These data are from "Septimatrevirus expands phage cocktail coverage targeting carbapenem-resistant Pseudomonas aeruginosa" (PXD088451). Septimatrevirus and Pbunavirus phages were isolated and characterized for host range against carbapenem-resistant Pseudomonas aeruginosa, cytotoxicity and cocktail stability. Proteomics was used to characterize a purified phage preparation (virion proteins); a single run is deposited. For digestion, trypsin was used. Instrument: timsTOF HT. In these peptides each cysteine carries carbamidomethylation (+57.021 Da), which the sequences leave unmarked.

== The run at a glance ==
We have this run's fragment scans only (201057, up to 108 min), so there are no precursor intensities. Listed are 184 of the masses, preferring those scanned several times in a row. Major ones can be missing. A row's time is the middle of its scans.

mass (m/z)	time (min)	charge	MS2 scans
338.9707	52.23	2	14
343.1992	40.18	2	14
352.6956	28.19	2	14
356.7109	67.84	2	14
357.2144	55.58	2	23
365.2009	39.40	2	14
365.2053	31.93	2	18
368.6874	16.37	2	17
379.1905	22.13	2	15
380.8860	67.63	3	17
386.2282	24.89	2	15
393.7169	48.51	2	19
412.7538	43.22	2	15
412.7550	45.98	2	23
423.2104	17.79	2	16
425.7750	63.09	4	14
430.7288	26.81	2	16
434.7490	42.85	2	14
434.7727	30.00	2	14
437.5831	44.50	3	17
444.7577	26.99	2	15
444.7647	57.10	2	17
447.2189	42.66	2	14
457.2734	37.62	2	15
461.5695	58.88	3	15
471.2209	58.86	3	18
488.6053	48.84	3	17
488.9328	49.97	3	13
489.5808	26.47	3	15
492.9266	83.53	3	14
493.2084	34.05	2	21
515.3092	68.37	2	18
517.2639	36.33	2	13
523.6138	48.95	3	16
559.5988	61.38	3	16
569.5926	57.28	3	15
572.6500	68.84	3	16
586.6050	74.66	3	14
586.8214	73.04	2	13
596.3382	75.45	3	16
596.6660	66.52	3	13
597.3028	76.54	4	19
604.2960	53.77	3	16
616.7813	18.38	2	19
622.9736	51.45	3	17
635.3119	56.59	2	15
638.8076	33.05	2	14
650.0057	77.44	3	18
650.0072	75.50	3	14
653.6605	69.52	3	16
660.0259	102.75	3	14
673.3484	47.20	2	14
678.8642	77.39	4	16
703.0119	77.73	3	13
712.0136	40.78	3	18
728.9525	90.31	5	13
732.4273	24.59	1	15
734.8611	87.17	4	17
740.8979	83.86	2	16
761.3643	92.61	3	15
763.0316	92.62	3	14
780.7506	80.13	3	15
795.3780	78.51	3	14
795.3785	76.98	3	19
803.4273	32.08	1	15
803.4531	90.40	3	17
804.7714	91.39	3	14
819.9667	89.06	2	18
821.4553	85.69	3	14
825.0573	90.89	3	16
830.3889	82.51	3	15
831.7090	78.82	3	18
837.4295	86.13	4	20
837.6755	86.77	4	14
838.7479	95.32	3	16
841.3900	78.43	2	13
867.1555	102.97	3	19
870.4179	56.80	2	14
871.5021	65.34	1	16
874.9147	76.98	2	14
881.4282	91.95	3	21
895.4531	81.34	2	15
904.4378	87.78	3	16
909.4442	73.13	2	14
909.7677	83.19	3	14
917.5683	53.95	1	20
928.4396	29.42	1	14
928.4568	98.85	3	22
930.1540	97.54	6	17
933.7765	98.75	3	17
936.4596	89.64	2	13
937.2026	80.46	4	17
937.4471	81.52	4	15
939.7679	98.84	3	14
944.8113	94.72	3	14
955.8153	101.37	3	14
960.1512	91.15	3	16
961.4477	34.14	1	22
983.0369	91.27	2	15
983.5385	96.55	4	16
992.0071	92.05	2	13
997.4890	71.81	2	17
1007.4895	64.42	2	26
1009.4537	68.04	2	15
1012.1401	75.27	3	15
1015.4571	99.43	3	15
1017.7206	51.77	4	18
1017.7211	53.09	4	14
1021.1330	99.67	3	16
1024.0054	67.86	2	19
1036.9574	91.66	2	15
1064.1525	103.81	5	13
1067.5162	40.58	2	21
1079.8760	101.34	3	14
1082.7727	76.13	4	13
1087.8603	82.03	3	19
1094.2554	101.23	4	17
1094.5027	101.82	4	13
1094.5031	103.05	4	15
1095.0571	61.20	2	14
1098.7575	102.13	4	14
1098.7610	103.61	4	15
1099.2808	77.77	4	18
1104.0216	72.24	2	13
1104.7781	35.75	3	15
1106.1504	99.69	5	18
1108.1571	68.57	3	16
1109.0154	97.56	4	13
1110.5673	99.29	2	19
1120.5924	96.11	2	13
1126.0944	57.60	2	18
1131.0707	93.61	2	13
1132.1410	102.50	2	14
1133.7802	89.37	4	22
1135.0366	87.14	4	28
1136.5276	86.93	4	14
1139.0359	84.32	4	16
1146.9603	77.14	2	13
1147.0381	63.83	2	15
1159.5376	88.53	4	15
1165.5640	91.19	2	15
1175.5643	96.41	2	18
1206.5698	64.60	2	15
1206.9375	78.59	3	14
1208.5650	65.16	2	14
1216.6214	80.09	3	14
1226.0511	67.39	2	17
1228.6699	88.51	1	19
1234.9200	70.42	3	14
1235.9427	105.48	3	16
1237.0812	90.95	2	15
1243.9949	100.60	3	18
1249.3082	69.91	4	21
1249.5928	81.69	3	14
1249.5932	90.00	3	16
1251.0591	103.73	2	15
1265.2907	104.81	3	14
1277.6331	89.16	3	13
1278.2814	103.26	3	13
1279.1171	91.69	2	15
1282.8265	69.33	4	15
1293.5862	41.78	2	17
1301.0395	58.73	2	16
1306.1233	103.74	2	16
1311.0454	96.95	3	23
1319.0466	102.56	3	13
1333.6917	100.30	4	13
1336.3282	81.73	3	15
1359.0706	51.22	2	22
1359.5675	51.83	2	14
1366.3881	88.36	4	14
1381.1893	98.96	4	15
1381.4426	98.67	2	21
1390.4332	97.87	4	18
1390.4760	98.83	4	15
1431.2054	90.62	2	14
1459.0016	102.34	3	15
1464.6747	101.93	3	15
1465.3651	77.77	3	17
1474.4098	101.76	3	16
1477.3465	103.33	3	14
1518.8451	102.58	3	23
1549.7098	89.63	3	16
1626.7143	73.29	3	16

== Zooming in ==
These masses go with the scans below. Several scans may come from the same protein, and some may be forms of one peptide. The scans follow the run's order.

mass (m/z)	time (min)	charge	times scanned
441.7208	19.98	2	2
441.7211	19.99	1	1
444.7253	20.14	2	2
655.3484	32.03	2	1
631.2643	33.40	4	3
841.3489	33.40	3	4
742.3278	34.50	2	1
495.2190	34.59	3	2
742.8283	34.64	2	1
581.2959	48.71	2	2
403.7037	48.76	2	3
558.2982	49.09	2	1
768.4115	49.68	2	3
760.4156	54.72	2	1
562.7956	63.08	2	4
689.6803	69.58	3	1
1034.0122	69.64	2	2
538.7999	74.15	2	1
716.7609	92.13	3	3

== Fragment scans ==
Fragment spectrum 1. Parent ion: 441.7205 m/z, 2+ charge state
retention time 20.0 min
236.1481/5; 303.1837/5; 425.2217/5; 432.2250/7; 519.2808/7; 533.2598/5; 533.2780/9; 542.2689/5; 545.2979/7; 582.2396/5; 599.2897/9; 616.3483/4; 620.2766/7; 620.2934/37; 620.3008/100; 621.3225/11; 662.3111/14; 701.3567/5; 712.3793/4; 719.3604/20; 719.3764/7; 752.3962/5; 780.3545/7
Assignments: 432.2250 y(3) +EQR, 533.2598 y(4) +T, 620.3008 y(5) +S, 719.3604 y(6) +V, 701.3567 y(6)-H2O
Peptide call: YVSTEQR
Reliability: very high

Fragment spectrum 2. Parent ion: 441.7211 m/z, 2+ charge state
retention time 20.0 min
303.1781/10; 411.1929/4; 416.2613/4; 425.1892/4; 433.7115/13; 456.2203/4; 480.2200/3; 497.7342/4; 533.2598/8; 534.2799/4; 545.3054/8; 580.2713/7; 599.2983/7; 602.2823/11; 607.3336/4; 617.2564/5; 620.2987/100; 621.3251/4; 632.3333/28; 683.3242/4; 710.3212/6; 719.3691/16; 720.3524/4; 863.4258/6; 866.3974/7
The same precursor as scan 1 and at about the same time. Recurring here: scan 1's y(4), y(5) and y(6).
Assignments: 303.1781 y(2) +QR, 533.2598 y(4) +TE, 620.2987 y(5) +S, 719.3691 y(6) +V, 580.2713 b(5), 602.2823 y(5)-H2O
Peptide call: YVSTEQR
Reliability: high

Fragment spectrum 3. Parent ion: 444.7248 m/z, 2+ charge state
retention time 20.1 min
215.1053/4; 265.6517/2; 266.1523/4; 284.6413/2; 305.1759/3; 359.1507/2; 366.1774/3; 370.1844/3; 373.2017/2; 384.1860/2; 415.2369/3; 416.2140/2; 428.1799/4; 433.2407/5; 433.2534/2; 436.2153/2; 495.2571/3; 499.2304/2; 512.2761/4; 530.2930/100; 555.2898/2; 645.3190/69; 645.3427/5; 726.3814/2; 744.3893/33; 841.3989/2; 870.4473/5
Assignments: 433.2407 y(4), 530.2930 y(5) +P, 265.6517 y(5)^2, 645.3190 y(6) +D, 744.3893 y(7) +V, 416.2140 y(8)^2 +S, 726.3814 y(7)-H2O, 436.2153 prec-NH3^2, 384.1860 internal PQSA, 428.1799 internal DPQS
Peptide call: GSVDPQSAK
Reliability: very high

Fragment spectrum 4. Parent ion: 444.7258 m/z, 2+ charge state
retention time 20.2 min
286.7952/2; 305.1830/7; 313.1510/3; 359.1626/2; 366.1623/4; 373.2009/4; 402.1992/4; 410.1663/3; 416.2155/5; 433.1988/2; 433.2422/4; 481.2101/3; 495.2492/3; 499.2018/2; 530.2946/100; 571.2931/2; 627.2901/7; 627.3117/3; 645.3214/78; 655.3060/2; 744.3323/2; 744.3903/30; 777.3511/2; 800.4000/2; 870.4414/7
Same precursor as scan 3 and at about the same time. Recurring here: scan 3's y(4), y(5), y(6), y(7) and y(8)^2.
Assignments: 305.1830 y(3) +SAK, 433.2422 y(4) +Q, 530.2946 y(5) +P, 645.3214 y(6) +D, 744.3903 y(7) +V, 416.2155 y(8)^2 +S, 627.3117 y(6)-H2O, 313.1510 internal PQS
Peptide call: GSVDPQSAK
Reliability: very high

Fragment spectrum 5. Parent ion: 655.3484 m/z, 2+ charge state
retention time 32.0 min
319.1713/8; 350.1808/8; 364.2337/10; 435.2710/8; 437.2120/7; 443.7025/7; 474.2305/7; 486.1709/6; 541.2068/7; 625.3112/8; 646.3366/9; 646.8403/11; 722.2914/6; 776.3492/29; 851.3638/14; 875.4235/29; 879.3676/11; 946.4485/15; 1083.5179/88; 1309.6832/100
Assignments: 319.1713 y(3) +GSR, 776.3492 y(7), 875.4235 y(8) +V, 946.4485 y(9) +A, 1083.5179 y(10) +H, 364.2337 b(3) +IIH, 435.2710 b(4) +A, 646.3366 prec-H2O^2, 646.8403 prec-NH3^2, 1309.6832 prec, 437.2120 internal HAVE
Peptide call: IIHAVEEAQGSR
Reliability: high

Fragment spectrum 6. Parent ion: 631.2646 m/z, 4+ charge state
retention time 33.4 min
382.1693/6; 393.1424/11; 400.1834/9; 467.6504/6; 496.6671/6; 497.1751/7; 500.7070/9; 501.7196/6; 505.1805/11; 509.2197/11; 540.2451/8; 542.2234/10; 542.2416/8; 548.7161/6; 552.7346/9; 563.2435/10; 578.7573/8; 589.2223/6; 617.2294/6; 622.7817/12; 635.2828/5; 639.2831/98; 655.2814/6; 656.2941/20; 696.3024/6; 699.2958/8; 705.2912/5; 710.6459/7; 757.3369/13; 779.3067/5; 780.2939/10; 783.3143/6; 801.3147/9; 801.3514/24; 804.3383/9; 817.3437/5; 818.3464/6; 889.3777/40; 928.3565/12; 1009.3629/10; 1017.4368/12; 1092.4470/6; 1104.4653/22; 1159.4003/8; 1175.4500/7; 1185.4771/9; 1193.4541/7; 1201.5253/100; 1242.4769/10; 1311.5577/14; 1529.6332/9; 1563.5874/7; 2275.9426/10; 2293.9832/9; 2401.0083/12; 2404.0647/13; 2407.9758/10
Assignments: 542.2234 y(4), 639.2831 y(5) +P, 889.3777 y(7) +SY, 1017.4368 y(8) +Q, 509.2197 y(8)^2, 1104.4653 y(9) +S, 552.7346 y(9)^2, 1201.5253 y(10) +P, 757.3369 y(13)^2 +PSQ, 710.6459 y(18)^3, 2407.9758 y(20) +DY, 393.1424 b(3) +NDY, 780.2939 b(6) +YSH, 1009.3629 b(8) +ND, 505.1805 b(8)^2, 1193.4541 b(10) +PS, 817.3437 b(14)^2, 783.3143 b(20)^3, 500.7070 y(8)-NH3^2, 1311.5577 y(11)-H2O, 656.2941 y(11)-H2O^2, 2275.9426 y(19)-NH3, 496.6671 b(8)-NH3^2, 1175.4500 b(10)-H2O, 400.1834 internal SQPS, 563.2435 internal PSQSY
Peptide call: NDYYSHNDPSQPSQSYPHDDR
Reliability: very high

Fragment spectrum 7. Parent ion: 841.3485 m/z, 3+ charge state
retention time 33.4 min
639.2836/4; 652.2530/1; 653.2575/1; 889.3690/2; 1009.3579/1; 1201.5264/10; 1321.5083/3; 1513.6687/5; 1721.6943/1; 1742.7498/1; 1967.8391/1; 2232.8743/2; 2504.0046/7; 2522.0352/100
Same neutral mass as scan 6, in a different charge state and at about the same time. Shared peaks include scan 6's b(8), y(5), y(7) and y(10).
Assignments: 639.2836 y(5), 889.3690 y(7) +SY, 1201.5264 y(10) +PSQ, 1513.6687 y(13) +PSQ, 1742.7498 y(15) +ND, 1009.3579 b(8), 1321.5083 b(11) +PSQ, 2232.8743 b(19), 652.2530 b(11)-H2O^2, 2522.0352 prec
Peptide call: NDYYSHNDPSQPSQSYPHDDR
Reliability: high

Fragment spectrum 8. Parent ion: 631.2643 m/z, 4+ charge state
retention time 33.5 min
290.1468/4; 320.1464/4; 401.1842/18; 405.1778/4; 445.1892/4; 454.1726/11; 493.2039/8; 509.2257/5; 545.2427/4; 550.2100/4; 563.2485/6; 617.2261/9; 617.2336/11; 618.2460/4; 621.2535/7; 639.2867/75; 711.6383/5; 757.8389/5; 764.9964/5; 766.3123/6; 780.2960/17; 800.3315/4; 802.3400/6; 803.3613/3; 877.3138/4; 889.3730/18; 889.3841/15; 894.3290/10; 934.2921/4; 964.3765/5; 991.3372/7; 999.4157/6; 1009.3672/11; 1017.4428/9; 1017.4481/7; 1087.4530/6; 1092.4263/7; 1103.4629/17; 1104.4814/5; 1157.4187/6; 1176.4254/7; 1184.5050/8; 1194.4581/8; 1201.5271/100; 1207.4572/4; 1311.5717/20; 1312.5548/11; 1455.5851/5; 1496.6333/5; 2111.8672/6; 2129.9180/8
Same precursor as scan 6 and at about the same time. Shared peaks include scan 6's b(6), b(8), y(5), y(7), y(8), y(8)^2, y(9) and y(10).
Assignments: 290.1468 y(2) +DR, 405.1778 y(3) +D, 639.2867 y(5) +PH, 320.1464 y(5)^2, 802.3400 y(6) +Y, 889.3841 y(7) +S, 445.1892 y(7)^2, 1017.4428 y(8) +Q, 509.2257 y(8)^2, 1104.4814 y(9) +S, 1201.5271 y(10) +P, 401.1842 y(10)^3, 2129.9180 y(18), 764.9964 y(19)^3 +Y, 780.2960 b(6), 894.3290 b(7) +N, 1009.3672 b(8) +D, 1087.4530 y(9)-NH3, 1184.5050 y(10)-NH3, 1311.5717 y(11)-H2O, 1312.5548 y(11)-NH3, 1496.6333 y(13)-NH3, 2111.8672 y(18)-H2O, 877.3138 b(7)-NH3, 1176.4254 b(10)-NH3, 454.1726 internal SHND, 563.2485 internal PSQSY
Peptide call: NDYYSHNDPSQPSQSYPHDDR
Reliability: very high

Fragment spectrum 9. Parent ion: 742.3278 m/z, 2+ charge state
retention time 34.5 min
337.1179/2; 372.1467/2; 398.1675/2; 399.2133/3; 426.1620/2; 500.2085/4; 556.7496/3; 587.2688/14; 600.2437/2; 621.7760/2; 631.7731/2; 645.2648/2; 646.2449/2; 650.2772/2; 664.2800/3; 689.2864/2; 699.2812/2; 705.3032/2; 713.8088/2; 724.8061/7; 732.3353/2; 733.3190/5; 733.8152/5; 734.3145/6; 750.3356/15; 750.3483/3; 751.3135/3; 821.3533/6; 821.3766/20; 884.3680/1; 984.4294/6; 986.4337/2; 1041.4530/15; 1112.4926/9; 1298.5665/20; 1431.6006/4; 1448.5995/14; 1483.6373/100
Assignments: 399.2133 y(3) +SHR, 587.2688 y(5) +GM, 750.3356 y(6) +Y, 821.3766 y(7) +A, 984.4294 y(8) +Y, 1041.4530 y(9) +G, 1112.4926 y(10) +A, 556.7496 y(10)^2, 1298.5665 y(12) +GE, 713.8088 y(13)^2 +Q, 372.1467 b(4), 500.2085 b(6) +AG, 734.3145 b(8) +YA, 732.3353 y(6)-H2O, 705.3032 y(13)-NH3^2, 426.1620 b(5)-NH3, 645.2648 b(7)-H2O, 646.2449 b(7)-NH3, 733.3190 prec-H2O^2, 733.8152 prec-NH3^2, 1483.6373 prec, 398.1675 internal YAY
Peptide call: GQGEAGYAYGMSHR
Reliability: very high

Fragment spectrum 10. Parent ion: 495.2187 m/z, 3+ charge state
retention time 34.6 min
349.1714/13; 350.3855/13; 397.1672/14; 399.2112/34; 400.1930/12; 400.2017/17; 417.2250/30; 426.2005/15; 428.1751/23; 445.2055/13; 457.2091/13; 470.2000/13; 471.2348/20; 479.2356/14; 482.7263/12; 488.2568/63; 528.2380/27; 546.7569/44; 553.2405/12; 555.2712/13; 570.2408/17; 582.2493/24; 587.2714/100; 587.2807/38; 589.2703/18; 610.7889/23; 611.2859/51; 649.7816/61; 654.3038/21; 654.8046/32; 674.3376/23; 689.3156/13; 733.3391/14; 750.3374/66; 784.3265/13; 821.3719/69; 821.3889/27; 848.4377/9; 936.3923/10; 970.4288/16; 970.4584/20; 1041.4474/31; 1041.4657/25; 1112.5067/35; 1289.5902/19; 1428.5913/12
Same neutral mass as scan 9, at another charge and at about the same time. Shared peaks include that scan's y(3), y(5), y(6), y(7), y(9) and y(10).
Assignments: 399.2112 y(3) +SHR, 587.2714 y(5) +GM, 750.3374 y(6) +Y, 821.3719 y(7) +A, 1041.4657 y(9) +GY, 1112.5067 y(10) +A, 649.7816 y(12)^2 +GE, 570.2408 y(5)-NH3, 936.3923 b(10)-H2O
Peptide call: GQGEAGYAYGMSHR
Reliability: very high
Probably co-isolated: ERPVATGHDEQSWAQNR, 4+, precursor 495.99. Ions: 417.2250 y(3), 488.2568 y(4), 674.3376 y(5), 848.4377 b(8)

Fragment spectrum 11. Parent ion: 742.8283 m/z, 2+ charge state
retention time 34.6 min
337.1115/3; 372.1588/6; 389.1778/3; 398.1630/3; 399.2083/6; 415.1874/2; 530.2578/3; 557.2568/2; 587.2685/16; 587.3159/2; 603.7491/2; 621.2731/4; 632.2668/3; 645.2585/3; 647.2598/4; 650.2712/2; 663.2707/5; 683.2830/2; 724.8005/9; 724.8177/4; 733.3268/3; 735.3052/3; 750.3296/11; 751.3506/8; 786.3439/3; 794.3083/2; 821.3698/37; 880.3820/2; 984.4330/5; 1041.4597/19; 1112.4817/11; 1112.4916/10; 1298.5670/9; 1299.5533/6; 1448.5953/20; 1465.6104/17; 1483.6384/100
Assignments: 399.2083 y(3) +SHR, 530.2578 y(4) +M, 587.2685 y(5) +G, 750.3296 y(6) +Y, 821.3698 y(7) +A, 984.4330 y(8) +Y, 1041.4597 y(9) +G, 1112.4916 y(10) +A, 621.2731 y(11)^2 +E, 1298.5670 y(12) +G, 372.1588 b(4), 663.2707 b(7) +AGY, 645.2585 b(7)-H2O, 733.3268 prec-H2O^2, 1483.6384 prec
Peptide call: GQGEAGYAYGMSHR with an M+1 precursor
Reliability: very high

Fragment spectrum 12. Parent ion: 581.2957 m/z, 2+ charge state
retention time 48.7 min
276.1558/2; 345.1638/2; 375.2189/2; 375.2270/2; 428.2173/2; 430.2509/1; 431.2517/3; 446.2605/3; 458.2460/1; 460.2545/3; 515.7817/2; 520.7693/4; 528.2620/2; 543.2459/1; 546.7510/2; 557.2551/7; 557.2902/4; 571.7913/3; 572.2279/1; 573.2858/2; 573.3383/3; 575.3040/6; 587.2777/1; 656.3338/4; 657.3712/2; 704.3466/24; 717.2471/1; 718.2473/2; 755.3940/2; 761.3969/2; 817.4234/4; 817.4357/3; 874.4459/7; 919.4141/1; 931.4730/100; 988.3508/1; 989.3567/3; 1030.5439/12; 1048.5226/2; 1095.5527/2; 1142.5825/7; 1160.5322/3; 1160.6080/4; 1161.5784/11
Assignments: 276.1558 y(2) +EK, 375.2270 y(3) +V, 446.2605 y(4) +A, 575.3040 y(5) +E, 704.3466 y(6) +E, 817.4357 y(7) +I, 874.4459 y(8) +G, 931.4730 y(9) +G, 1030.5439 y(10) +V, 515.7817 y(10)^2, 345.1638 b(4), 458.2460 b(5) +I, 587.2777 b(6) +E, 557.2902 y(5)-H2O, 430.2509 a(5), 1161.5784 prec
Peptide call: MVGGIEEAVEK
Reliability: very high

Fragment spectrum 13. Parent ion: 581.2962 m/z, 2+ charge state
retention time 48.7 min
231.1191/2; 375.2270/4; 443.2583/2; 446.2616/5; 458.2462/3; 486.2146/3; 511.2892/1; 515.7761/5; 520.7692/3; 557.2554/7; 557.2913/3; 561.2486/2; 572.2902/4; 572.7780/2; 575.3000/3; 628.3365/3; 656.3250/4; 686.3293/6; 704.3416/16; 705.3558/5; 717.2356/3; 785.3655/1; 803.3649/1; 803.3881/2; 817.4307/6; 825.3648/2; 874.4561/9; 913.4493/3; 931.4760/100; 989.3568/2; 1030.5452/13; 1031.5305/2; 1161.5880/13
Same precursor as scan 12 and at about the same time. Recurring here: that scan's y(4), y(5), y(6), y(7), y(8), y(9), y(10) and y(10)^2.
Assignments: 375.2270 y(3) +VEK, 446.2616 y(4) +A, 575.3000 y(5) +E, 704.3416 y(6) +E, 817.4307 y(7) +I, 874.4561 y(8) +G, 931.4760 y(9) +G, 1030.5452 y(10) +V, 515.7761 y(10)^2, 231.1191 b(2) +MV, 458.2462 b(5) +GGI, 557.2913 y(5)-H2O, 686.3293 y(6)-H2O, 913.4493 y(9)-H2O, 572.2902 prec-H2O^2, 572.7780 prec-NH3^2, 1161.5880 prec
Peptide call: MVGGIEEAVEK
Reliability: very high

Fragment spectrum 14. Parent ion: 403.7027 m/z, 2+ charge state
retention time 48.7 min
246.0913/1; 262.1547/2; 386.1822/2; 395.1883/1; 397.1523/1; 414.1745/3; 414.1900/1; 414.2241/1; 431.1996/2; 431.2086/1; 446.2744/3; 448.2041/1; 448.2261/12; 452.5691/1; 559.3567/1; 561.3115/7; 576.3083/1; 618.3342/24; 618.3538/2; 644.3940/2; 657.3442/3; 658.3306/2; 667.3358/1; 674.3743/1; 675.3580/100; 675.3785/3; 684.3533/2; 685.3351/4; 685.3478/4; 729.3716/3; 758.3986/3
Assignments: 262.1547 y(2) +SR, 448.2261 y(3) +W, 561.3115 y(4) +L, 618.3342 y(5) +G, 675.3580 y(6) +G, 246.0913 b(3) +MGG, 431.1996 y(3)-NH3, 657.3442 y(6)-H2O, 658.3306 y(6)-NH3, 395.1883 prec-NH3^2
Peptide call: MGGLWSR
Reliability: very high

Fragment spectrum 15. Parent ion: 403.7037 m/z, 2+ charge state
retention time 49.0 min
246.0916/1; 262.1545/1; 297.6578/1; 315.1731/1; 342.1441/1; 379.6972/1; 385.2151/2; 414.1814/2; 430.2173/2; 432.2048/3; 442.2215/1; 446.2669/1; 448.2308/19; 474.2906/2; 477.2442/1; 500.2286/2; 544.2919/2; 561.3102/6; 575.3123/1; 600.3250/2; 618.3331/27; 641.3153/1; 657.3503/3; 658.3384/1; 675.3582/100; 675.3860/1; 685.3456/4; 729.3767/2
The same precursor as scan 14 and at about the same time. Shared peaks include scan 14's b(3), y(2), y(3), y(4), y(5) and y(6).
Assignments: 262.1545 y(2) +SR, 448.2308 y(3) +W, 561.3102 y(4) +L, 618.3331 y(5) +G, 675.3582 y(6) +G, 246.0916 b(3) +MGG, 430.2173 y(3)-H2O, 544.2919 y(4)-NH3, 600.3250 y(5)-H2O, 657.3503 y(6)-H2O, 658.3384 y(6)-NH3
Peptide call: MGGLWSR
Reliability: very high

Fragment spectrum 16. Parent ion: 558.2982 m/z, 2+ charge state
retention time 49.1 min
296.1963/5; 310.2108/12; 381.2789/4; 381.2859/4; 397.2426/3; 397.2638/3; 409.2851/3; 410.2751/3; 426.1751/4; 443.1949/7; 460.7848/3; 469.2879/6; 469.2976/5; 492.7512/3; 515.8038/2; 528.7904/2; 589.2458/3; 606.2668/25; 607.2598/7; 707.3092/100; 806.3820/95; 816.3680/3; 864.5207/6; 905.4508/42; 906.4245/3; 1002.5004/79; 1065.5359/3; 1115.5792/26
Assignments: no ion series assigned
Peptide call: unassigned

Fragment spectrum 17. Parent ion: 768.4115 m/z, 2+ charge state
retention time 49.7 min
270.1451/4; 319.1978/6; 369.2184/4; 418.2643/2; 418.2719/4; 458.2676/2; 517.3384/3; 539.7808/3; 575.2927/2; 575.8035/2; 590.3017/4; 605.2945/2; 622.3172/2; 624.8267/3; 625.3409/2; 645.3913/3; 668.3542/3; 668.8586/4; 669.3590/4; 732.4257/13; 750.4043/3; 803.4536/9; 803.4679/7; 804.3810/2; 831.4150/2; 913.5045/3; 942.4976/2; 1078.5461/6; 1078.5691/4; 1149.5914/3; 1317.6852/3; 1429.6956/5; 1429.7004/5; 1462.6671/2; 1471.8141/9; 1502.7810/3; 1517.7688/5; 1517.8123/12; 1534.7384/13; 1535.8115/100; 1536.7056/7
Assignments: 319.1978 y(3) +ATK, 418.2643 y(4) +V, 517.3384 y(5) +V, 645.3913 y(6) +Q, 732.4257 y(7) +S, 803.4679 y(8) +A, 1078.5461 y(10) +M(ox)Q, 539.7808 y(10)^2, 1149.5914 y(11) +A, 575.2927 y(11)^2, 624.8267 y(12)^2 +V, 668.3542 y(13)^2 +S, 458.2676 b(5), 605.2945 b(6) +M(ox), 804.3810 b(8) +QA, 913.5045 y(9)-H2O, 1317.6852 y(13)-H2O, 270.1451 b(3)-H2O, 369.2184 b(4)-H2O, 669.3590 b(7)-CH4SO, 1535.8115 prec, 668.8586 y(13)^2 13C
Peptide call: LSSVAM(ox)QASQVVATK
Reliability: very high

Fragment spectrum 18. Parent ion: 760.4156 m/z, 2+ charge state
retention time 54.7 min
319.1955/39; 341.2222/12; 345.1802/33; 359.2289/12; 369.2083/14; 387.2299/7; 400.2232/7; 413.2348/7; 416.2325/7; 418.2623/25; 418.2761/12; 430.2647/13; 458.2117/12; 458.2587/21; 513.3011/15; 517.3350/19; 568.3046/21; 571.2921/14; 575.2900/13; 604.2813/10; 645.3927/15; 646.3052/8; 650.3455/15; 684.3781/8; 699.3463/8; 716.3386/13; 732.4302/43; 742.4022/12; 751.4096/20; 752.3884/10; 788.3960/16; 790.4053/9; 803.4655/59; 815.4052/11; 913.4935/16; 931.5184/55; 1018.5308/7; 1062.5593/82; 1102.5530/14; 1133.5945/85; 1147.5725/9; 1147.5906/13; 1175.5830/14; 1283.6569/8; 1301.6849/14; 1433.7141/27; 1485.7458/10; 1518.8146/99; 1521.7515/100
Against scan 17, this peptide measures about 15.99 Da lighter. Shared peaks include that scan's b(5), y(3), y(4), y(5), y(6), y(7) and y(8). Moved by the same mass: scan 17's b(8) to 788.3960, y(10) to 1062.5593, y(11) to 1133.5945.
Assignments: 319.1955 y(3) +ATK, 418.2623 y(4) +V, 517.3350 y(5) +V, 645.3927 y(6) +Q, 732.4302 y(7) +S, 803.4655 y(8) +A, 931.5184 y(9) +Q, 1062.5593 y(10) +M, 1133.5945 y(11) +A, 387.2299 b(4), 458.2587 b(5) +A, 788.3960 b(8) +MQA, 1102.5530 b(11) +SQV, 913.4935 y(9)-H2O, 1301.6849 y(13)-H2O, 369.2083 b(4)-H2O, 571.2921 b(6)-H2O, 699.3463 b(7)-H2O, 359.2289 a(4), 430.2647 a(5), 751.4096 prec-H2O^2
Peptide call: LSSVAMQASQVVATK
Reliability: very high

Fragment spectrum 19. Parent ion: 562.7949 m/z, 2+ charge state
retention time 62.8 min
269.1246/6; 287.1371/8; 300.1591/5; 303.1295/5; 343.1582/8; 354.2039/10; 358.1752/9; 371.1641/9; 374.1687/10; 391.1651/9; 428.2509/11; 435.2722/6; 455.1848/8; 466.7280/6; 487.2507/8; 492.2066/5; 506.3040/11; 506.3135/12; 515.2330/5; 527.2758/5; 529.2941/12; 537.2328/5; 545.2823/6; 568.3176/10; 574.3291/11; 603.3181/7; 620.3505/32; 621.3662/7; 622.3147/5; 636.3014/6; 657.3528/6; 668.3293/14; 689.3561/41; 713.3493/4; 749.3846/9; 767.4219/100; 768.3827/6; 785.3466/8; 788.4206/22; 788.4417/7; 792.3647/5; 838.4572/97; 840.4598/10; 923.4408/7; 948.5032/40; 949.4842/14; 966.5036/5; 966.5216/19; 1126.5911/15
Assignments: 435.2722 y(3) +FLR, 506.3040 y(4) +A, 620.3505 y(5) +N, 767.4219 y(6) +F, 838.4572 y(7) +A, 966.5216 y(8) +Q, 527.2758 y(9)^2 +S, 287.1371 b(3) +ASQ, 358.1752 b(4) +A, 603.3181 y(5)-NH3, 949.4842 y(8)-NH3, 269.1246 b(3)-H2O
Peptide call: ASQAFNAFLR
Reliability: very high

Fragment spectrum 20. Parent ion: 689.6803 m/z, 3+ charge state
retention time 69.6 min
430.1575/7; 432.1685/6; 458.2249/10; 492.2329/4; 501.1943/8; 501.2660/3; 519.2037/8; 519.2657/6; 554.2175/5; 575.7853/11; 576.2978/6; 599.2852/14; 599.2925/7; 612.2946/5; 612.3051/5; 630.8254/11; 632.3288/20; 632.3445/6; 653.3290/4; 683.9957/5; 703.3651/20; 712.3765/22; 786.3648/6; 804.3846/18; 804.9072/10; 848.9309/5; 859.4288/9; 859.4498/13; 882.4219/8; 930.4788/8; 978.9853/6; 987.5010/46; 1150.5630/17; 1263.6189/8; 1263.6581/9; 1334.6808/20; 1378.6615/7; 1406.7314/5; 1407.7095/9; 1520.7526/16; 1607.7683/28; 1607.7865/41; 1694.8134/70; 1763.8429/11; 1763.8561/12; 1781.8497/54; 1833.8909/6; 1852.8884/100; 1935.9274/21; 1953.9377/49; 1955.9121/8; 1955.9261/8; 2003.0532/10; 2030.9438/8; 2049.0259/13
Assignments: 599.2925 y(5), 712.3765 y(6) +L, 859.4498 y(7) +F, 930.4788 y(8) +A, 987.5010 y(9) +G, 1150.5630 y(10) +Y, 575.7853 y(10)^2, 1263.6581 y(11) +L, 632.3288 y(11)^2, 1334.6808 y(12) +A, 703.3651 y(13)^2 +A, 1520.7526 y(14) +D, 1607.7865 y(15) +S, 1694.8134 y(16) +S, 1781.8497 y(17) +S, 1852.8884 y(18) +A, 1953.9377 y(19) +T, 804.3846 b(9), 1763.8429 y(17)-H2O, 882.4219 y(17)-H2O^2, 1935.9274 y(19)-H2O, 786.3648 b(9)-H2O, 683.9957 prec-NH3^3
Peptide call: LTASSSDAALYGAFLHESAR
Reliability: very high

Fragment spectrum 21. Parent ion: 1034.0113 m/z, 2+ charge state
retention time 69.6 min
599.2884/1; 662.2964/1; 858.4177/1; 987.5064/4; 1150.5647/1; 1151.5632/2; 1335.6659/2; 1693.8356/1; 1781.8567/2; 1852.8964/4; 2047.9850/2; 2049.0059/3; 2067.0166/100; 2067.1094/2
Same neutral mass as scan 20, at another charge and at about the same time. The peaks in common include scan 20's y(5), y(9), y(10), y(17) and y(18).
Assignments: 599.2884 y(5), 987.5064 y(9), 1150.5647 y(10) +Y, 1781.8567 y(17), 1852.8964 y(18) +A, 662.2964 b(7), 2067.0166 prec, 1151.5632 y(10) 13C
Peptide call: LTASSSDAALYGAFLHESAR
Reliability: high

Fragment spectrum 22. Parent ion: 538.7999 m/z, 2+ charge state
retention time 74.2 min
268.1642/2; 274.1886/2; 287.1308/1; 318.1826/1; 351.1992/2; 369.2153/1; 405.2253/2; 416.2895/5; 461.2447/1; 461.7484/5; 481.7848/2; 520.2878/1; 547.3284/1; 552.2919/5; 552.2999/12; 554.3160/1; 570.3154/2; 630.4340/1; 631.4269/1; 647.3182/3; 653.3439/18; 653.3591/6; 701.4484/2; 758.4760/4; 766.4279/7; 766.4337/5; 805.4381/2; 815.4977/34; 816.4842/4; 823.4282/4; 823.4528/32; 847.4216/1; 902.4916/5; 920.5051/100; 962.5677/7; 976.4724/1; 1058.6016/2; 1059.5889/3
Assignments: 274.1886 y(2) +VR, 405.2253 y(3) +M, 552.2999 y(4) +F, 653.3439 y(5) +T, 766.4279 y(6) +L, 823.4528 y(7) +G, 920.5051 y(8) +P, 902.4916 b(9), 805.4381 y(7)-H2O, 268.1642 internal PGL, 369.2153 internal PGLT
Peptide call: GVPGLTFMVR
Reliability: very high

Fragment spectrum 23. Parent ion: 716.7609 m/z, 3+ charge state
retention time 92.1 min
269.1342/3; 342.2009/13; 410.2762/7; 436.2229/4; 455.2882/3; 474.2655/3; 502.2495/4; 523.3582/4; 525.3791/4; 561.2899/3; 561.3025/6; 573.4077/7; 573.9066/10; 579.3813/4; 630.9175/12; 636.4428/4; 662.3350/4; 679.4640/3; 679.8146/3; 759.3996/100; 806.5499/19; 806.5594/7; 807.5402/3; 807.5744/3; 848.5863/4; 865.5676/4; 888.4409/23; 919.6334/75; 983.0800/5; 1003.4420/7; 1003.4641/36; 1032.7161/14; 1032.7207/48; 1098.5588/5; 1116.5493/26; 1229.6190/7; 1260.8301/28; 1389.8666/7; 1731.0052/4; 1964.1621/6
Assignments: 474.2655 y(4), 561.3025 y(5) +S, 662.3350 y(6) +T, 759.3996 y(7) +P, 888.4409 y(8) +E, 1003.4641 y(9) +D, 1116.5493 y(10) +L, 1229.6190 y(11) +L, 1964.1621 y(18), 525.3791 b(5), 806.5499 b(8) +PAL, 919.6334 b(9) +I, 1032.7161 b(10) +L, 573.4077 b(11)^2 +L, 1260.8301 b(12) +D, 630.9175 b(12)^2, 1389.8666 b(13) +E, 1098.5588 y(10)-H2O, 342.2009 internal LLD, 410.2762 internal LKPA, 455.2882 internal ILLD, 573.9066 b(11)^2 13C
Peptide call: ALVLKPALILLDEPTSALDR
Reliability: very high

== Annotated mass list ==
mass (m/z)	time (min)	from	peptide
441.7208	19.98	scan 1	YVSTEQR
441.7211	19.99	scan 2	YVSTEQR
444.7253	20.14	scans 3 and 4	GSVDPQSAK
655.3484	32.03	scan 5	IIHAVEEAQGSR
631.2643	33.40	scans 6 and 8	NDYYSHNDPSQPSQSYPHDDR
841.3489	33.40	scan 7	NDYYSHNDPSQPSQSYPHDDR
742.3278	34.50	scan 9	GQGEAGYAYGMSHR
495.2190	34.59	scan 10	GQGEAGYAYGMSHR
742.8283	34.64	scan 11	GQGEAGYAYGMSHR with an M+1 precursor
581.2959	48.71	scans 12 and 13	MVGGIEEAVEK
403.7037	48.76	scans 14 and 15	MGGLWSR
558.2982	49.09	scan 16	unlabelled
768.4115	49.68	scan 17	LSSVAM(ox)QASQVVATK
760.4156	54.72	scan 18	LSSVAMQASQVVATK
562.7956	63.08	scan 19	ASQAFNAFLR
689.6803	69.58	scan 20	LTASSSDAALYGAFLHESAR
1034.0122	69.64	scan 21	LTASSSDAALYGAFLHESAR
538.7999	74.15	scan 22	GVPGLTFMVR
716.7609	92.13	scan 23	ALVLKPALILLDEPTSALDR